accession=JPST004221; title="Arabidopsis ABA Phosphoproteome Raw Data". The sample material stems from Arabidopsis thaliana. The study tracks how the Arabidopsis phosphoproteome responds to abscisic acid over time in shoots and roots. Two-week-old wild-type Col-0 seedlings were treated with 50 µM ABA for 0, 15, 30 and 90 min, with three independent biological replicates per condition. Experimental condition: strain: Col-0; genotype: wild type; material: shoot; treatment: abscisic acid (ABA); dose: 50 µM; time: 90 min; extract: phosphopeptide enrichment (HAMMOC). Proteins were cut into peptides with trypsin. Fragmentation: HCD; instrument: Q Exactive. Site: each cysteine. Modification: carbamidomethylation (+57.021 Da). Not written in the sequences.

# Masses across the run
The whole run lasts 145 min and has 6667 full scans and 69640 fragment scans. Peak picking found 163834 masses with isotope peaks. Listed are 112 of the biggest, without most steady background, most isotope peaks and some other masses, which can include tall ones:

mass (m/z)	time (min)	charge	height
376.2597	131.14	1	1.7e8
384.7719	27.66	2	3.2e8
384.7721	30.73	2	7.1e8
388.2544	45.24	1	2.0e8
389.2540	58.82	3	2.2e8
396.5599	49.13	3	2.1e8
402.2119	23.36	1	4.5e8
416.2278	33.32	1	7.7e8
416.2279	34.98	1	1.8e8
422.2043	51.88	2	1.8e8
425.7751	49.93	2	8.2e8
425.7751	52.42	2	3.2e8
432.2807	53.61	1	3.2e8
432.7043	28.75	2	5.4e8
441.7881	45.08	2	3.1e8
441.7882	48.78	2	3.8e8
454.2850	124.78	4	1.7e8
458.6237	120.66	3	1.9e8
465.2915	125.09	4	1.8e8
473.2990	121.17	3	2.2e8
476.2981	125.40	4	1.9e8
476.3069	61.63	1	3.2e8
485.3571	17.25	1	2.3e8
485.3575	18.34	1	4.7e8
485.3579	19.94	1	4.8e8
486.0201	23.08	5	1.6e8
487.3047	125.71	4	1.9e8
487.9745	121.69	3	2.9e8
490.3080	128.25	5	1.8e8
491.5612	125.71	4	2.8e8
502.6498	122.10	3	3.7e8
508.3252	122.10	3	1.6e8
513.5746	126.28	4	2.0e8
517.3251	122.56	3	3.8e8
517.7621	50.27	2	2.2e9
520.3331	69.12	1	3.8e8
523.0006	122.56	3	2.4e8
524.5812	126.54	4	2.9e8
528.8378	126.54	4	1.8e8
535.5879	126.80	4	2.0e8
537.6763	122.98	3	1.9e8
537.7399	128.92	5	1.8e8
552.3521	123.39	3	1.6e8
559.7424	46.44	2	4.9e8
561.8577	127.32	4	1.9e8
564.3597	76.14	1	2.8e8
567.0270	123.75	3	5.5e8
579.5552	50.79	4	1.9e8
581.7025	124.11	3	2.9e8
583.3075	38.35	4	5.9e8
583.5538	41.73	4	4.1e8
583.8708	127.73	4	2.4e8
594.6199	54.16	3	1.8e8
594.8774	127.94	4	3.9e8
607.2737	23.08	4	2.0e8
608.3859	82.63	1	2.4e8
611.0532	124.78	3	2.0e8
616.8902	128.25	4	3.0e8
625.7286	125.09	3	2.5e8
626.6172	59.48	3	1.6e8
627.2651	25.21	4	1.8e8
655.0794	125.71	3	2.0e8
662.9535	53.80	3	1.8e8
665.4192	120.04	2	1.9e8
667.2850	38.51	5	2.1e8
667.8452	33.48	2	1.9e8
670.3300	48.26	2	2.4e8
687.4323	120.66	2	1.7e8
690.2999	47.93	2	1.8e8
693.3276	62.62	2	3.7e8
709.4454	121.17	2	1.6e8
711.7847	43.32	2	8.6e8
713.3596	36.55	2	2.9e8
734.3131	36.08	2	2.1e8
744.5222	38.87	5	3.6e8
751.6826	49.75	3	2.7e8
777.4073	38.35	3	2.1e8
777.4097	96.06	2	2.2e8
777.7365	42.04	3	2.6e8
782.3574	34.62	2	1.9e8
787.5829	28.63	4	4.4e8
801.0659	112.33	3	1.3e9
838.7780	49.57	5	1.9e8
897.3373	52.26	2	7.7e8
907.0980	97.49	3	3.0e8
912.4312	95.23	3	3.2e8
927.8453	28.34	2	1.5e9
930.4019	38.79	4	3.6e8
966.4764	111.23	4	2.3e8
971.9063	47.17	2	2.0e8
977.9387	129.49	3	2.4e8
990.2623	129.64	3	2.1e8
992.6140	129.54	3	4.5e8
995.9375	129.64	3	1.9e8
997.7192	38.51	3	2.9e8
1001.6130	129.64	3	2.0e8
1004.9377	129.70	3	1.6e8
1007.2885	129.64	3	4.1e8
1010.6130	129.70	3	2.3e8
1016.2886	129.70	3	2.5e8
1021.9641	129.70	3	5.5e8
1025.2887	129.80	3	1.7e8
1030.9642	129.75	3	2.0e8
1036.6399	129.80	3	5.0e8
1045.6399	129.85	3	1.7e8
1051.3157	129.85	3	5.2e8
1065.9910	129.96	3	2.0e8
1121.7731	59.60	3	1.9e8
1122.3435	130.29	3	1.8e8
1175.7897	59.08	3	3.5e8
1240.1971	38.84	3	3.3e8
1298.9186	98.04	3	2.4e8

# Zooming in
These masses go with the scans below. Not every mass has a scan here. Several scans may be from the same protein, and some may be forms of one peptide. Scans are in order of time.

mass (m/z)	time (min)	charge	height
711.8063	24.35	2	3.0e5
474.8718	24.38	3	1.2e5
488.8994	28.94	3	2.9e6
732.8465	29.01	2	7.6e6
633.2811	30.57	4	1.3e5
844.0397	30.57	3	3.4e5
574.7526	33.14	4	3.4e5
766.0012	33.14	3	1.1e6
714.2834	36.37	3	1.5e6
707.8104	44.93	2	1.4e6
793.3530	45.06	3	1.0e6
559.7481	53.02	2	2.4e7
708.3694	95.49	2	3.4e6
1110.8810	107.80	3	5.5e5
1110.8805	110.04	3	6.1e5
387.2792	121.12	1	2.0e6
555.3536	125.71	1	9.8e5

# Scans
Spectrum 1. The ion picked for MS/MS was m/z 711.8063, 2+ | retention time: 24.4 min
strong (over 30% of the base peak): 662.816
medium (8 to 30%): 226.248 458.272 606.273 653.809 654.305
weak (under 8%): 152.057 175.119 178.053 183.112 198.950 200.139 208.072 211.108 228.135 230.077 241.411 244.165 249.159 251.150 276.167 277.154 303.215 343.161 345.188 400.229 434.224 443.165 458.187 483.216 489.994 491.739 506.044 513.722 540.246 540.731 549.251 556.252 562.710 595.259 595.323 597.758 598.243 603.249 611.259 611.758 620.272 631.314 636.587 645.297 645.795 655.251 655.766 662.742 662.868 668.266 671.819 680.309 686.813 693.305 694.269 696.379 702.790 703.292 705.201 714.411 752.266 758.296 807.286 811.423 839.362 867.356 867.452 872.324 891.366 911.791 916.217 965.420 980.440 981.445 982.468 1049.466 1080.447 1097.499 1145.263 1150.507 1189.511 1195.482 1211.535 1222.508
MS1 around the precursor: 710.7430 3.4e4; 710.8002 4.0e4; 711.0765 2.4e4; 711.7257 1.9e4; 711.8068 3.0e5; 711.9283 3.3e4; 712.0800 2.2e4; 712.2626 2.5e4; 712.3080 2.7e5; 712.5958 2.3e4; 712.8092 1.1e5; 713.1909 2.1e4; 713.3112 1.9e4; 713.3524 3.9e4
Peptide: LNDDGNTHIS(ph)TR
Est. probability: 98%
Source protein: Probable LRR receptor-like serine/threonine-protein kinase At1g07650 (At1g07650, C0LGE0)
Peak identities:
175.12 → y_1+
200.14 → a_2+
211.11 → b_2-NH3+
228.14 → b_2+
230.08 → internal-ND
251.15 → internal-HI
276.17 → y_2+
343.16 → b_3+
345.19 → y_3-H3PO4+
434.22 → y_8-H3PO4++
443.17 → y_3+
458.19 → b_4+
458.27 → y_4-H3PO4+
483.22 → y_8++
491.74 → y_9-H3PO4++
540.73 → y_9++
549.25 → y_10-H3PO4++
556.25 → y_4+
595.32 → y_5-H3PO4+
598.24 → y_10++
606.27 → y_11-H3PO4++
655.25 → y_11++
662.82 → precursor-H3PO4++
693.31 → y_5+
696.38 → y_6-H3PO4+
702.79 → precursor-H2O++
703.29 → precursor-NH3++
839.36 → a_8+
867.36 → b_8+
867.45 → y_8-H3PO4+
891.37 → y_7-NH3+
965.42 → y_8+
980.44 → b_9+
981.45 → b_9+ 13C
982.47 → y_9-H3PO4+
1049.47 → b_10-H3PO4+
1080.45 → y_9+
1097.50 → y_10-H3PO4+
1150.51 → b_11-H3PO4+
1195.48 → y_10+
1211.54 → y_11-H3PO4+

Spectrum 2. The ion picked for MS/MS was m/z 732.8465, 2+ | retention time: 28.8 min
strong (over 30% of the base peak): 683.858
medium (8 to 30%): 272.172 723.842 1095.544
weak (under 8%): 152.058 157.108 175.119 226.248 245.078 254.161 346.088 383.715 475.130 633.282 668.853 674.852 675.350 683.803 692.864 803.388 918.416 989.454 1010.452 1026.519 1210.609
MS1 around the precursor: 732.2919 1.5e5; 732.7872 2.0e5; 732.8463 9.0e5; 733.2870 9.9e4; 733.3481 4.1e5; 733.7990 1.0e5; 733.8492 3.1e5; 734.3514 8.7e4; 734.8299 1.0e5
Peptide: RPTSSPLSAES(ph)PR
Est. probability: 85%
Source protein: hypothetical protein (At1g27100, A0A5S9W2L6)
Peak identities:
157.11 → y_1-H2O+
175.12 → y_1+
254.16 → b_2+
272.17 → y_2+
683.86 → precursor-H3PO4++
723.84 → precursor-H2O++
918.42 → y_8-H2O+
1026.52 → b_10+
1095.54 → b_11-H3PO4+
1210.61 → y_12-H3PO4+

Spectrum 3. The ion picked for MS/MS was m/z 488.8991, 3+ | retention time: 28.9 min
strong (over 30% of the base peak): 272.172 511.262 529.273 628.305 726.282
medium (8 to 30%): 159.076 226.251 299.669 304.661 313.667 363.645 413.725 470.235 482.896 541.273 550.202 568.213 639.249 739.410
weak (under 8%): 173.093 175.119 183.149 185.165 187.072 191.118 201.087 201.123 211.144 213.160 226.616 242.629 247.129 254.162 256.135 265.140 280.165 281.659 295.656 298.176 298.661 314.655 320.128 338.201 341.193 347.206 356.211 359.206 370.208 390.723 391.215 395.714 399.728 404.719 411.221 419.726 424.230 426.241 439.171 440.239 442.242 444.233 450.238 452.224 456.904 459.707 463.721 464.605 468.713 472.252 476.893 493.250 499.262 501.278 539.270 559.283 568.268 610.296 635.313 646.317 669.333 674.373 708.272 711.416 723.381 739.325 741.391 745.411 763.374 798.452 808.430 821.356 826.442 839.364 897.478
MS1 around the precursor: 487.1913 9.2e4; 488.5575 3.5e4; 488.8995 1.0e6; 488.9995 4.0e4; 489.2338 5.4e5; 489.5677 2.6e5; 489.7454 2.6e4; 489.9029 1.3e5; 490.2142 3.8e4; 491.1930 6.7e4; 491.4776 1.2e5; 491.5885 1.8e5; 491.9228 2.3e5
The same neutral mass as scan 2, at another charge and at about the same time. The peaks in common include scan 2's b_2+, y_1+ and y_2+.
Peptide: RPTSSPLSAES(ph)PR
Est. probability: 99%
Source protein: hypothetical protein (At1g27100, A0A5S9W2L6)
Peak identities:
159.08 → internal-SA
173.09 → internal-AE-CO
175.12 → y_1+
183.15 → internal-PL-CO
201.09 → internal-AE
201.12 → internal-LS
211.14 → internal-PL
254.16 → b_2+
256.14 → b_5-H2O++
265.14 → b_5++
272.17 → y_2+
280.17 → internal-SPL-H2O
298.18 → internal-SPL
304.66 → b_6-H2O++
313.67 → b_6++
314.66 → y_6-H3PO4++
320.13 → y_5++
341.19 → y_3-H3PO4+
363.65 → y_6++
370.21 → b_7++
404.72 → b_8-H2O++
413.73 → b_8++
419.73 → y_8-H3PO4++
424.23 → b_4-H2O+
439.17 → y_3+
440.24 → b_9-H2O++
442.24 → b_4+
459.71 → y_8-H2O++
468.71 → y_8++
470.24 → y_4-H3PO4+
482.90 → precursor-H2O+++
501.28 → a_5+
511.26 → b_5-H2O+
529.27 → b_5+
541.27 → y_5-H3PO4+
550.20 → y_4-H2O+
568.21 → y_4+
628.31 → y_6-H3PO4+
639.25 → y_5+
708.27 → y_6-H2O+
711.42 → a_7+
726.28 → y_6+
739.41 → b_7+
741.39 → y_7-H3PO4+
798.45 → a_8+
808.43 → b_8-H2O+
821.36 → y_7-H2O+
826.44 → b_8+
839.36 → y_7+
897.48 → b_9+

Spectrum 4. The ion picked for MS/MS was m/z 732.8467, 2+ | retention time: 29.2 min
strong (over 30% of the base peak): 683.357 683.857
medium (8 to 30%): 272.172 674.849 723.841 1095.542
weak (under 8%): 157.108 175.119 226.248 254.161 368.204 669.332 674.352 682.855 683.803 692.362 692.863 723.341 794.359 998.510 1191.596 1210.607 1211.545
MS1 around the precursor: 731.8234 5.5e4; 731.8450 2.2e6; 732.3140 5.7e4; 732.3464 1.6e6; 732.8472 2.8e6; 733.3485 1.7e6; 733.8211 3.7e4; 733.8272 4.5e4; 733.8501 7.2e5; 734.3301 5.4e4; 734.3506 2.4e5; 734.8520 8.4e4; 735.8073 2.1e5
The same precursor as scan 2 and at about the same time. Shared peaks include that scan's b_2+, y_1+ and y_2+.
Peptide: RPTSSPLSAES(ph)PR
Est. probability: 50%
Could also be: RPTSS(ph)PLSAESPR 20%; RPTS(ph)SPLSAESPR 10%; RPTSSPLS(ph)AESPR 10%
Source protein: hypothetical protein (At1g27100, A0A5S9W2L6)
Peak identities for the first candidate:
157.11 → y_1-H2O+
175.12 → y_1+
254.16 → b_2+
272.17 → y_2+
683.86 → precursor-H3PO4++
723.84 → precursor-H2O++
1095.54 → b_11-H3PO4+
1210.61 → y_12-H3PO4+
1211.55 → y_11+

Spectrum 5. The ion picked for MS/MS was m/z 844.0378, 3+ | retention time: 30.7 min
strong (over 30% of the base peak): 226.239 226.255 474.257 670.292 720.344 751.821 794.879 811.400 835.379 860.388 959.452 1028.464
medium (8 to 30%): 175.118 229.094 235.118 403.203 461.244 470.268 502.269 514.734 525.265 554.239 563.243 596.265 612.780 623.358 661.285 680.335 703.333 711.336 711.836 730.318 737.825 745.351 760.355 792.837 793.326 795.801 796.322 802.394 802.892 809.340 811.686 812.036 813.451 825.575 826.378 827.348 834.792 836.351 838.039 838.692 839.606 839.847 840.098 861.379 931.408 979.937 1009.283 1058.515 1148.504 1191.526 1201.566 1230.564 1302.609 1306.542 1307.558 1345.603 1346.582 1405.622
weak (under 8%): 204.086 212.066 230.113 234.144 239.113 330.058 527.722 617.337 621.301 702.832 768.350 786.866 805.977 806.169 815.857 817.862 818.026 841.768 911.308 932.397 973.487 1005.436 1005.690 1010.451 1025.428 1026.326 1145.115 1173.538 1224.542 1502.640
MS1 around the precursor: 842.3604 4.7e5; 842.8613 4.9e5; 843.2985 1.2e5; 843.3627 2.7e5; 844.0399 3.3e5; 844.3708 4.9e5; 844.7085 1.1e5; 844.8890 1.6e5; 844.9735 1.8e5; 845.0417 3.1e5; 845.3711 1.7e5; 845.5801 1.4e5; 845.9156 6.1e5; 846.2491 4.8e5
Peptide: HPRT(ph)PPSNSAVDYPSGDSDHVSK
Est. probability: 90%
Source protein: Topless-related protein 1 (TPR1, Q0WV90)
Peak identities:
234.14 → y_2+
235.12 → b_2+
470.27 → y_4+
474.26 → b_4-H3PO4+
514.73 → y_10++
527.72 → b_9++
554.24 → b_10-H2O++
563.24 → b_10++
596.27 → y_11++
612.78 → b_11++
621.30 → b_12-H3PO4++
661.29 → b_12-H2O++
670.29 → b_12++
702.83 → b_13-H3PO4++
703.33 → b_13-H3PO4++ 13C
730.32 → y_14-NH3++
751.82 → b_13++
794.88 → b_15-H3PO4++
827.35 → y_8-NH3+
836.35 → b_7-NH3+
838.04 → precursor-H2O+++
931.41 → y_9+
979.94 → y_19++
1010.45 → y_10-H2O+
1028.46 → y_10+
1148.50 → y_21++
1191.53 → y_11+
1224.54 → b_11+
1306.54 → y_12+
1405.62 → y_13+
1502.64 → b_13+

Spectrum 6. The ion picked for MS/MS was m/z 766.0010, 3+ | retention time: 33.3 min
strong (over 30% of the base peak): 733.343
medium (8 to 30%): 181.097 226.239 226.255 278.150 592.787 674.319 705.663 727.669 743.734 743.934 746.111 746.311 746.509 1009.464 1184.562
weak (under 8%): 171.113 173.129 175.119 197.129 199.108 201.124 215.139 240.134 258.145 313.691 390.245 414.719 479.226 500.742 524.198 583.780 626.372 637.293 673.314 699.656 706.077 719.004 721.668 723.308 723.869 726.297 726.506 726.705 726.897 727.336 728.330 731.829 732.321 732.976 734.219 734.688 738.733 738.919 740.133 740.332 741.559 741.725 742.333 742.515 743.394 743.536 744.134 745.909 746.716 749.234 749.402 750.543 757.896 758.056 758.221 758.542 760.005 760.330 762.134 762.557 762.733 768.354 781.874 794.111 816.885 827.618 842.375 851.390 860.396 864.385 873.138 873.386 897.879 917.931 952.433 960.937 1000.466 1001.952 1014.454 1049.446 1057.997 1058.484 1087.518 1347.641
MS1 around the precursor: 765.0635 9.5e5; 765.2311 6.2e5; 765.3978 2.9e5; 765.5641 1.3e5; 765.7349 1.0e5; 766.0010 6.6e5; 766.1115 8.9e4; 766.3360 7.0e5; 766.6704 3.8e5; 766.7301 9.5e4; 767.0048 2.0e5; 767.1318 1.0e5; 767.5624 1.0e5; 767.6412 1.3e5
Peptide: T(ph)PPSNSAVDYPSGDSDHVSKR
Est. probability: 99%
Source protein: Topless-related protein 1 (TPR1, Q0WV90)
Peak identities:
171.11 → internal-AV
175.12 → y_1+
181.10 → b_2-H3PO4+
240.13 → internal-SAV-H2O
258.15 → internal-SAV
278.15 → b_3-H3PO4+
313.69 → y_5++
390.25 → y_3+
414.72 → y_7++
479.23 → b_5-H3PO4+
500.74 → y_9++
583.78 → y_11-H2O++
592.79 → y_11++
626.37 → y_5+
637.29 → b_7-H3PO4+
673.31 → y_19+++
674.32 → y_12++
705.66 → y_20+++
723.31 → y_13-NH3++
731.83 → y_13++
733.34 → precursor-H3PO4+++
760.01 → precursor-H2O+++
760.33 → precursor-NH3+++
816.89 → y_15++
851.39 → b_9-H3PO4+
860.40 → y_16++
952.43 → y_18-NH3++
960.94 → y_18++
1000.47 → y_9+
1009.46 → y_19++
1014.45 → b_10-H3PO4+
1058.00 → y_20++
1087.52 → y_10+
1184.56 → y_11+
1347.64 → y_12+

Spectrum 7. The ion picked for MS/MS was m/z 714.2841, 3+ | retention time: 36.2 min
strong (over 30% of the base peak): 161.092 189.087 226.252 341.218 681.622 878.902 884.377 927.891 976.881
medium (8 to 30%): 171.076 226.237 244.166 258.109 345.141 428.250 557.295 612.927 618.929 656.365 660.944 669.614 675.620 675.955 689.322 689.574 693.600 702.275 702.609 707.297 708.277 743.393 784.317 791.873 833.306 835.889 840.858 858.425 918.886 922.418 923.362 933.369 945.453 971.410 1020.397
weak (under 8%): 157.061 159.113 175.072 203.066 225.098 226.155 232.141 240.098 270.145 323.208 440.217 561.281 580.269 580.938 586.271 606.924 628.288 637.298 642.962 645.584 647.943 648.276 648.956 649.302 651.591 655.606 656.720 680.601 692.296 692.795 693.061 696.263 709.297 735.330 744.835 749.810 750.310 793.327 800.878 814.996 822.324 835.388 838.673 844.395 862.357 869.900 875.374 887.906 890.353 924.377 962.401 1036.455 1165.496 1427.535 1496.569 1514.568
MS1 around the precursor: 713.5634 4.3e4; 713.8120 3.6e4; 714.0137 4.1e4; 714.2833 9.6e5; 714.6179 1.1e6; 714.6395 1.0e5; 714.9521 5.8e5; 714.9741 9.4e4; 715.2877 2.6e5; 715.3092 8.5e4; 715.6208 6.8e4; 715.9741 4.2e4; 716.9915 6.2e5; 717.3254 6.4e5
Peptide: TSSSLS(ph)DRS(ph)DSDSVESPPK
Est. probability: 90%
Could also be: TSSSLS(ph)DRSDS(ph)DSVESPPK 5%
Source protein: hypothetical protein (At1g27100, A0A5S9W2L6)
Peak identities for the first candidate:
157.06 → internal-SS-H2O
161.09 → a_2+
171.08 → b_2-H2O+
175.07 → internal-SS
189.09 → b_2+
203.07 → internal-DS
226.16 → y_2-H2O+
244.17 → y_2+
258.11 → b_3-H2O+
270.15 → y_5-H2O++
323.21 → y_3-H2O+
341.22 → y_3+
345.14 → b_4-H2O+
428.25 → y_4+
557.30 → y_5+
651.59 → y_17+++
656.37 → y_6+
680.60 → y_18+++
681.62 → precursor-H3PO4+++
692.30 → y_12++
692.80 → y_12++ 13C
708.28 → precursor-H2O+++
743.39 → y_7+
749.81 → y_13++
750.31 → y_13++ 13C
784.32 → y_14-H3PO4++
833.31 → y_14++
840.86 → y_15-H3PO4++
858.43 → y_8+
884.38 → y_16-H3PO4++
927.89 → y_17-H3PO4++
933.37 → y_16++
945.45 → y_9+
971.41 → y_18-H3PO4++
976.88 → y_17++
1020.40 → y_18++

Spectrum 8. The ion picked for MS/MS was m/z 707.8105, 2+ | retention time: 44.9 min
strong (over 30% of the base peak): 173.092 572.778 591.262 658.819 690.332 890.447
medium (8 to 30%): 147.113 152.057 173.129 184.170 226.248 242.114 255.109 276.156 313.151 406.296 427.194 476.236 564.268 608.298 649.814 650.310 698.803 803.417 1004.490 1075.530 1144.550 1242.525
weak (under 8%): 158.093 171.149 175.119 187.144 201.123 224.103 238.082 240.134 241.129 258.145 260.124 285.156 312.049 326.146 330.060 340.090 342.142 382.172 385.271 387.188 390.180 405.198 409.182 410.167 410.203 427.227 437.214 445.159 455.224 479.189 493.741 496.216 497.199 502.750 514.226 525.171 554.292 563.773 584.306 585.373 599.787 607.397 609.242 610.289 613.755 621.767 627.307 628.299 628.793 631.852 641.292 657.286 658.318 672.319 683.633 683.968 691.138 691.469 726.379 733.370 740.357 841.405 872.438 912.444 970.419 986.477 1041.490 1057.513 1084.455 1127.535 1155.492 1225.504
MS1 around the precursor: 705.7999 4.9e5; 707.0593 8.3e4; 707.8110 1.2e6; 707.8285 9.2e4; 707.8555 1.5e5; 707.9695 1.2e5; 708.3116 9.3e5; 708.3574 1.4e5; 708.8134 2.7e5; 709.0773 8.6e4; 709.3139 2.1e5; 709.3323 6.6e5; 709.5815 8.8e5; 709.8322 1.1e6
Peptide: TAS(ph)ANSLVDAEEK
Est. probability: 99%
Source protein: Probable LRR receptor-like serine/threonine-protein kinase At1g07650 (At1g07650, C0LGE0)
Peak identities:
147.11 → y_1+
173.09 → b_2+
173.13 → internal-SL-CO
201.12 → internal-SL
242.11 → b_3-H3PO4+
258.15 → y_2-H2O+
276.16 → y_2+
313.15 → b_4-H3PO4+
340.09 → b_3+
387.19 → y_3-H2O+
405.20 → y_3+
427.19 → b_5-H3PO4+
437.21 → y_8-NH3++
445.16 → internal-DAEE
476.24 → y_4+
493.74 → y_9-H2O++
502.75 → y_9++
514.23 → b_6-H3PO4+
525.17 → b_5+
572.78 → y_11-H3PO4++
591.26 → y_5+
608.30 → y_12-H3PO4++
621.77 → y_11++
627.31 → b_7-H3PO4+
657.29 → y_12++
658.82 → precursor-H3PO4++
672.32 → y_6-H2O+
690.33 → y_6+
698.80 → precursor-H2O++
726.38 → b_8-H3PO4+
803.42 → y_7+
841.41 → b_9-H3PO4+
872.44 → y_8-H2O+
890.45 → y_8+
912.44 → b_10-H3PO4+
986.48 → y_9-H2O+
1004.49 → y_9+
1041.49 → b_11-H3PO4+
1057.51 → y_10-H2O+
1075.53 → y_10+
1144.55 → y_11-H3PO4+
1225.50 → y_11-NH3+
1242.53 → y_11+

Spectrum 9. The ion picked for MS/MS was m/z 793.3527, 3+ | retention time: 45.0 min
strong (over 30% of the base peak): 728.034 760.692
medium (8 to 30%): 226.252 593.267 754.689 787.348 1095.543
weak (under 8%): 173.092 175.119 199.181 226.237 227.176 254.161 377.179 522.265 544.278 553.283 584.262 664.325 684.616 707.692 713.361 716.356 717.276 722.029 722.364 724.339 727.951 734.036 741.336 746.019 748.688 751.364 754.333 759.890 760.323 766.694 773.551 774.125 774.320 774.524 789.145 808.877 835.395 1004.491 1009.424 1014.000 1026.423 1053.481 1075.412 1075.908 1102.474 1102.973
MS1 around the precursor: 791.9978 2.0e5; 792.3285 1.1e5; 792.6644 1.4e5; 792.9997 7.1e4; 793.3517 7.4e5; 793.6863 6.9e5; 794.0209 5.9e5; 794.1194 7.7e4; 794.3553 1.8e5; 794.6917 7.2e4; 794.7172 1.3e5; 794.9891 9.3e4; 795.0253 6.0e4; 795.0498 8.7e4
Peptide: RPTSS(ph)PLSAESPRT(ph)SSSLSDR
Est. probability: 15%
Could also be: RPTSS(ph)PLSAES(ph)PRTSSSLSDR 10%; RPTSSPLSAES(ph)PRT(ph)SSSLSDR 10%; RPTSS(ph)PLSAESPRTS(ph)SSLSDR 10%
Source protein: hypothetical protein (At1g27100, A0A5S9W2L6), if the peptide is right
Peak identities for the first candidate:
175.12 → y_1+
254.16 → b_2+
377.18 → y_3+
544.28 → y_10-H3PO4++
584.26 → y_10-H2O++
593.27 → y_10++
664.33 → y_6+
751.36 → y_7+
760.69 → precursor-H3PO4+++
787.35 → precursor-H2O+++
808.88 → b_15-H3PO4++
1053.48 → b_20-H3PO4++
1095.54 → b_11-H3PO4+
1102.47 → b_20++
1102.97 → b_20++ 13C

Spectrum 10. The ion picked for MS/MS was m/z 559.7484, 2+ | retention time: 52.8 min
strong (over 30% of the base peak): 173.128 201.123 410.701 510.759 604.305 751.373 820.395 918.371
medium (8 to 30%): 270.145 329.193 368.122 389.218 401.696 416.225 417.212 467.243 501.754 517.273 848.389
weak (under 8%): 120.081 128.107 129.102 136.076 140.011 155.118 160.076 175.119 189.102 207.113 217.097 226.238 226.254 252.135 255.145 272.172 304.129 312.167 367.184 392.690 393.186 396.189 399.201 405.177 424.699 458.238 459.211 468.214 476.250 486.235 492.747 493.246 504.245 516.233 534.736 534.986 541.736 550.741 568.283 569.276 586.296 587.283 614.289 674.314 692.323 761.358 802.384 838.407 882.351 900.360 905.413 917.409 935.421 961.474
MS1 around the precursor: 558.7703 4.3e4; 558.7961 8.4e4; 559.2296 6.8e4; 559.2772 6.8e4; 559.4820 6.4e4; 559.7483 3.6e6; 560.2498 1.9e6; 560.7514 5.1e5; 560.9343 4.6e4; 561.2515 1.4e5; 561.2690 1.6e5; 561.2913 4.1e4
Peptide: SLS(ph)FSTSGPR
Est. probability: 99%
Source protein: Probable LRR receptor-like serine/threonine-protein kinase At1g07650 (At1g07650, C0LGE0)
Peak identities:
120.08 → imm. F
173.13 → a_2+
175.12 → y_1+
201.12 → b_2+
255.15 → y_2-NH3+
270.15 → b_3-H3PO4+
272.17 → y_2+
312.17 → y_3-NH3+
329.19 → y_3+
367.18 → y_7-H2O++
368.12 → b_3+
399.20 → y_4-NH3+
410.70 → y_8-H3PO4++
416.23 → y_4+
417.21 → b_4-H3PO4+
467.24 → y_9-H3PO4++
504.25 → b_5-H3PO4+
510.76 → precursor-H3PO4++
516.23 → y_9++
517.27 → y_5+
550.74 → precursor-H2O++
586.30 → y_6-H2O+
587.28 → y_6-NH3+
604.31 → y_6+
692.32 → b_7-H3PO4+
751.37 → y_7+
820.40 → y_8-H3PO4+
900.36 → y_8-H2O+
918.37 → y_8+

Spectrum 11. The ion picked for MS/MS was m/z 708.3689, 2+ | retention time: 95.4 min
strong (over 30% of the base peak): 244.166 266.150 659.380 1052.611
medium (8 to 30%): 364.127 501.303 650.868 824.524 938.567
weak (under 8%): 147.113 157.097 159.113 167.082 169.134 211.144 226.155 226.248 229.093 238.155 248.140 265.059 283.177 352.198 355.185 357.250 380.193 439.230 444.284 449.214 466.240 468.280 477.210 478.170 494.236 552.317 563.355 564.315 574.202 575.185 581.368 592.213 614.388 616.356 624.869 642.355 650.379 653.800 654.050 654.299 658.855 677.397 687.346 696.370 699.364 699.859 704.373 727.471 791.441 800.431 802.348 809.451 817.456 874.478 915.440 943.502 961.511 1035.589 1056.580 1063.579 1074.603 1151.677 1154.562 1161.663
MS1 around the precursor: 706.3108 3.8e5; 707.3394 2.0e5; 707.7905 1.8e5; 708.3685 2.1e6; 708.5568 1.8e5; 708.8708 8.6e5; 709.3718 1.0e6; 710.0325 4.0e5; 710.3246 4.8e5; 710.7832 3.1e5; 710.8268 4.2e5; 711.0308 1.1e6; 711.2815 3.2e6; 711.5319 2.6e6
Peptide: S(ph)PVNNPLLGSLPK
Est. probability: 99%
Source protein: Topless-related protein 1 (TPR1, Q0WV90)
Peak identities:
147.11 → y_1+
167.08 → b_2-H3PO4+
211.14 → internal-PL
226.16 → y_2-H2O+
229.09 → internal-NN
244.17 → y_2+
265.06 → b_2+
266.15 → b_3-H3PO4+
357.25 → y_3+
364.13 → b_3+
380.19 → b_4-H3PO4+
439.23 → internal-NNPL
444.28 → y_4+
468.28 → internal-PLLGS
478.17 → b_4+
494.24 → b_5-H3PO4+
501.30 → y_5+
574.20 → b_5-H2O+
575.19 → b_5-NH3+
581.37 → internal-PLLGSL
592.21 → b_5+
614.39 → y_6+
616.36 → y_12-NH3++
624.87 → y_12++
659.38 → precursor-H3PO4++
699.36 → precursor-H2O++
699.86 → precursor-NH3++
704.37 → b_7-H3PO4+
727.47 → y_7+
802.35 → b_7+
817.46 → b_8-H3PO4+
824.52 → y_8+
874.48 → b_9-H3PO4+
915.44 → b_8+
938.57 → y_9+
961.51 → b_10-H3PO4+
1035.59 → y_10-NH3+
1052.61 → y_10+
1074.60 → b_11-H3PO4+
1151.68 → y_11+
1154.56 → b_11-H2O+

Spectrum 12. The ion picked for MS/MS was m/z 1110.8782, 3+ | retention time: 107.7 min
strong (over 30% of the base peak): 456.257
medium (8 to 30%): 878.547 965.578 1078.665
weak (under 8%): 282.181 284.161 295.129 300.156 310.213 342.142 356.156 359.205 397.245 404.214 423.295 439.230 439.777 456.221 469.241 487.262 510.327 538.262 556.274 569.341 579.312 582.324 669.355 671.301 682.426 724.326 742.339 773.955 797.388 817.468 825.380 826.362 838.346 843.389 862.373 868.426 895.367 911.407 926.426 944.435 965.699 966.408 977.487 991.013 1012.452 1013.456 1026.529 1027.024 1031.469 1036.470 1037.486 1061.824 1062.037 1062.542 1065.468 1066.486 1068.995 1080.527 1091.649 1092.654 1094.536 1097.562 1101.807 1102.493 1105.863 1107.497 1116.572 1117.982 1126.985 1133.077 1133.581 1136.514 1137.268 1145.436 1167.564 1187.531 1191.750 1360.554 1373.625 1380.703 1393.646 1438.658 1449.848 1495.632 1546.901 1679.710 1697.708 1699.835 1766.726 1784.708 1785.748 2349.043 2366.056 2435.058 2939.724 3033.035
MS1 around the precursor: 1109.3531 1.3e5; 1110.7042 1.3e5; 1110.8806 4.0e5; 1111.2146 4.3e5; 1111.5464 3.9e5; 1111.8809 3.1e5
Peptide: SQSGPVDATTSSS(ph)PLSDSPSGNLISPVLIPPSR
Est. probability: 75%
Could also be: SQSGPVDATTSS(ph)SPLSDSPSGNLISPVLIPPSR 15%
Source protein: Translation initiation factor eIF2B subunit delta (F27K7.2, Q9M999)
Peak identities for the first candidate:
284.16 → internal-SPV
310.21 → internal-PVL
342.14 → b_4-H2O+
356.16 → internal-PSGN
359.21 → y_3+
397.25 → internal-ISPV
423.30 → internal-PVLI
439.23 → y_4-NH3+
439.78 → y_8++
456.26 → y_4+
469.24 → internal-PSGNL
538.26 → b_6-H2O+
556.27 → b_6+
569.34 → y_5+
582.32 → internal-PSGNLI
671.30 → b_7+
682.43 → y_6+
724.33 → b_8-H2O+
742.34 → b_8+
773.96 → y_15++
817.47 → y_16++
825.38 → b_9-H2O+
826.36 → b_9-NH3+
843.39 → b_9+
878.55 → y_8+
926.43 → b_10-H2O+
944.44 → b_10+
965.58 → y_9+
1013.46 → b_11-H2O+
1031.47 → b_11+
1078.67 → y_10+
1187.53 → b_13-H3PO4+
1191.75 → y_11+
1449.85 → y_14+
1495.63 → b_15+
1546.90 → y_15+
1697.71 → b_17+
1766.73 → b_18-H2O+
2366.06 → b_24+
2435.06 → b_25-H2O+

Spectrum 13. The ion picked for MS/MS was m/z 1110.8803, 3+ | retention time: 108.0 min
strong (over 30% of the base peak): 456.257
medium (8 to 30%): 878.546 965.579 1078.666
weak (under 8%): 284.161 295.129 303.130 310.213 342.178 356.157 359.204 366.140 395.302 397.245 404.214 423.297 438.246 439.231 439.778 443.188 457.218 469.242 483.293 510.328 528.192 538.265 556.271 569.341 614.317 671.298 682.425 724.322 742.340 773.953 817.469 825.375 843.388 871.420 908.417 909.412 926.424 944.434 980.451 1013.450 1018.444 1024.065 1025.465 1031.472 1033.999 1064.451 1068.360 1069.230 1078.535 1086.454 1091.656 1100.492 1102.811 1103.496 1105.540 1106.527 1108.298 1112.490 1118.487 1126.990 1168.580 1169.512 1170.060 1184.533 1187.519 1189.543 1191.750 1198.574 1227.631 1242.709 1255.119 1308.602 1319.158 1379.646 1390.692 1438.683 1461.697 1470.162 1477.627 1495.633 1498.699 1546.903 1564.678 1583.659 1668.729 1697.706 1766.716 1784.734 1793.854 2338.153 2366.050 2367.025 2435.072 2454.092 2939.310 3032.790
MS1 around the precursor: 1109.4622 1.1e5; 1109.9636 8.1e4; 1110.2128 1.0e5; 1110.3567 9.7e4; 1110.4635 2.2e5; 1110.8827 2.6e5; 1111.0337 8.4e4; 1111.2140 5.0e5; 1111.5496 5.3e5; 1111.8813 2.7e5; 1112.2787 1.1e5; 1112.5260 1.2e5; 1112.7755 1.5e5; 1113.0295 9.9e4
Peptide: SQSGPVDATTSSS(ph)PLSDSPSGNLISPVLIPPSR
Est. probability: 85%
Could also be: SQSGPVDATTSS(ph)SPLSDSPSGNLISPVLIPPSR 5%
Source protein: Translation initiation factor eIF2B subunit delta (F27K7.2, Q9M999)
Peak identities for the first candidate:
284.16 → internal-SPV
303.13 → b_3+
310.21 → internal-PVL
342.18 → y_3-NH3+
356.16 → internal-PSGN
359.20 → y_3+
397.25 → internal-ISPV
423.30 → internal-PVLI
438.25 → y_4-H2O+
439.23 → y_4-NH3+
439.78 → y_8++
456.26 → y_4+
469.24 → internal-PSGNL
483.29 → y_9++
538.27 → b_6-H2O+
556.27 → b_6+
569.34 → y_5+
671.30 → b_7+
682.43 → y_6+
724.32 → b_8-H2O+
742.34 → b_8+
773.95 → y_15++
817.47 → y_16++
825.38 → b_9-H2O+
843.39 → b_9+
878.55 → y_8+
926.42 → b_10-H2O+
944.43 → b_10+
965.58 → y_9+
1013.45 → b_11-H2O+
1031.47 → b_11+
1078.67 → y_10+
1100.49 → b_12-H2O+
1118.49 → b_12+
1187.52 → b_13-H3PO4+
1191.75 → y_11+
1477.63 → b_15-H2O+
1495.63 → b_15+
1546.90 → y_15+
1697.71 → b_17+
1766.72 → b_18-H2O+
1784.73 → b_18+
2366.05 → b_24+
2435.07 → b_25-H2O+

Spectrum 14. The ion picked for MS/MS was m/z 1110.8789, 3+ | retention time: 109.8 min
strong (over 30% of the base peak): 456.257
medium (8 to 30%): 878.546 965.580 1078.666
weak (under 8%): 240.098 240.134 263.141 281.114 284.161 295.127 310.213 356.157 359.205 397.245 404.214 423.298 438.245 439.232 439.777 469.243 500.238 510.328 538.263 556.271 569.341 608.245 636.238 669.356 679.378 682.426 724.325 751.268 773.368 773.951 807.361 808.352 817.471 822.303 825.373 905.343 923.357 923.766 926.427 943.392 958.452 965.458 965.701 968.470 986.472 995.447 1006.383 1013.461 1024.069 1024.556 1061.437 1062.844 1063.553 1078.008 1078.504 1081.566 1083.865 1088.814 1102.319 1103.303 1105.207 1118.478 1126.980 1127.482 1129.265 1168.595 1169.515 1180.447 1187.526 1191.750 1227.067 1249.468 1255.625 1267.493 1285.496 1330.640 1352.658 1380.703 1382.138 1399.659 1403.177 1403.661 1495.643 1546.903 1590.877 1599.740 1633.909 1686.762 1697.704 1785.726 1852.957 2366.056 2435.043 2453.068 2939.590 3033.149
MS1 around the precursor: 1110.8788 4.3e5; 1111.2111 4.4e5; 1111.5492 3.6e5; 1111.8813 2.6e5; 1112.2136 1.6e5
Same precursor as scan 13, but 2 min later. A modification may sit on another residue here, which would move the fragments between the two sites. The peaks in common include that scan's y_8+, y_8++, y_9+, y_10+, y_11+, y_15+, y_15++ and y_16++.
Peptide: S(ph)QSGPVDATTSSSPLSDSPSGNLISPVLIPPSR
Est. probability: 55%
Could also be: SQS(ph)GPVDATTSSSPLSDSPSGNLISPVLIPPSR 45%
Source protein: Translation initiation factor eIF2B subunit delta (F27K7.2, Q9M999)
Peak identities for the first candidate:
284.16 → internal-SPV
310.21 → internal-PVL
356.16 → internal-PSGN
359.21 → y_3+
397.25 → internal-ISPV
423.30 → internal-PVLI
438.25 → y_4-H2O+
439.23 → y_4-NH3+
439.78 → y_8++
456.26 → y_4+
469.24 → internal-PSGNL
500.24 → internal-PLSDS
538.26 → b_6-H3PO4+
569.34 → y_5+
608.25 → a_6+
636.24 → b_6+
682.43 → y_6+
724.33 → b_8-H3PO4+
751.27 → b_7+
773.95 → y_15++
817.47 → y_16++
822.30 → b_8+
825.37 → b_9-H3PO4+
878.55 → y_8+
905.34 → b_9-H2O+
923.36 → b_9+
926.43 → b_10-H3PO4+
965.58 → y_9+
1006.38 → b_10-H2O+
1013.46 → b_11-H3PO4+
1078.67 → y_10+
1105.21 → precursor-NH3+++
1180.45 → b_12-H2O+
1187.53 → b_13-H3PO4+
1191.75 → y_11+
1267.49 → b_13-H2O+
1285.50 → b_13+
1495.64 → b_15+
1546.90 → y_15+
1686.76 → b_18-H3PO4+
1697.70 → b_17+
2366.06 → b_24+
2435.04 → b_25-H2O+
2453.07 → b_25+

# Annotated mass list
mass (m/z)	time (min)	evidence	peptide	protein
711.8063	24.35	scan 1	LNDDGNTHIS(ph)TR	At1g07650
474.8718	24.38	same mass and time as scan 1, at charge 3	LNDDGNTHIS(ph)TR	At1g07650
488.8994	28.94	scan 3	RPTSSPLSAES(ph)PR	hypothetical protein (A0A5S9W2L6)
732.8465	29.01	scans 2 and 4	RPTSSPLSAES(ph)PR	hypothetical protein (A0A5S9W2L6)
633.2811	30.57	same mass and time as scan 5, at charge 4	HPRT(ph)PPSNSAVDYPSGDSDHVSK	TPR1
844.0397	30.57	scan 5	HPRT(ph)PPSNSAVDYPSGDSDHVSK	TPR1
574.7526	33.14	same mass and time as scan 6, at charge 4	T(ph)PPSNSAVDYPSGDSDHVSKR	TPR1
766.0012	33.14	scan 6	T(ph)PPSNSAVDYPSGDSDHVSKR	TPR1
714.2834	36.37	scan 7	TSSSLS(ph)DRS(ph)DSDSVESPPK (site uncertain)	hypothetical protein (A0A5S9W2L6)
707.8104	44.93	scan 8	TAS(ph)ANSLVDAEEK	At1g07650
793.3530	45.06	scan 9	RPTSS(ph)PLSAESPRT(ph)SSSLSDR (only a guess)	hypothetical protein (A0A5S9W2L6), if the peptide is right
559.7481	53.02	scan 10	SLS(ph)FSTSGPR	At1g07650
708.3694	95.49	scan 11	S(ph)PVNNPLLGSLPK	TPR1
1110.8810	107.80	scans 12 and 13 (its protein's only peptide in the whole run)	SQSGPVDATTSSS(ph)PLSDSPSGNLISPVLIPPSR (site uncertain)	F27K7.2 (rests on one peptide)
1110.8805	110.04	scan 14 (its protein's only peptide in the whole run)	S(ph)QSGPVDATTSSSPLSDSPSGNLISPVLIPPSR (site uncertain)	F27K7.2 (rests on one peptide)
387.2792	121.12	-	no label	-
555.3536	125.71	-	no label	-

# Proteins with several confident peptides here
- Scans 1, 8 and 10: 3 peptides of Probable LRR receptor-like serine/threonine-protein kinase At1g07650 (At1g07650, C0LGE0). These scans cover residues 829-840 and 987-1009 of its 1014 residues.
- Scans 2, 3, 4 and 7: 2 peptides of hypothetical protein (At1g27100, A0A5S9W2L6). These scans cover residues 401-432 of its 519 residues. Scan 9 may belong here too.
- Scans 5, 6 and 11: 3 peptides of Topless-related protein 1 (TPR1, Q0WV90). These scans cover residues 214-226 and 283-306 of its 1120 residues.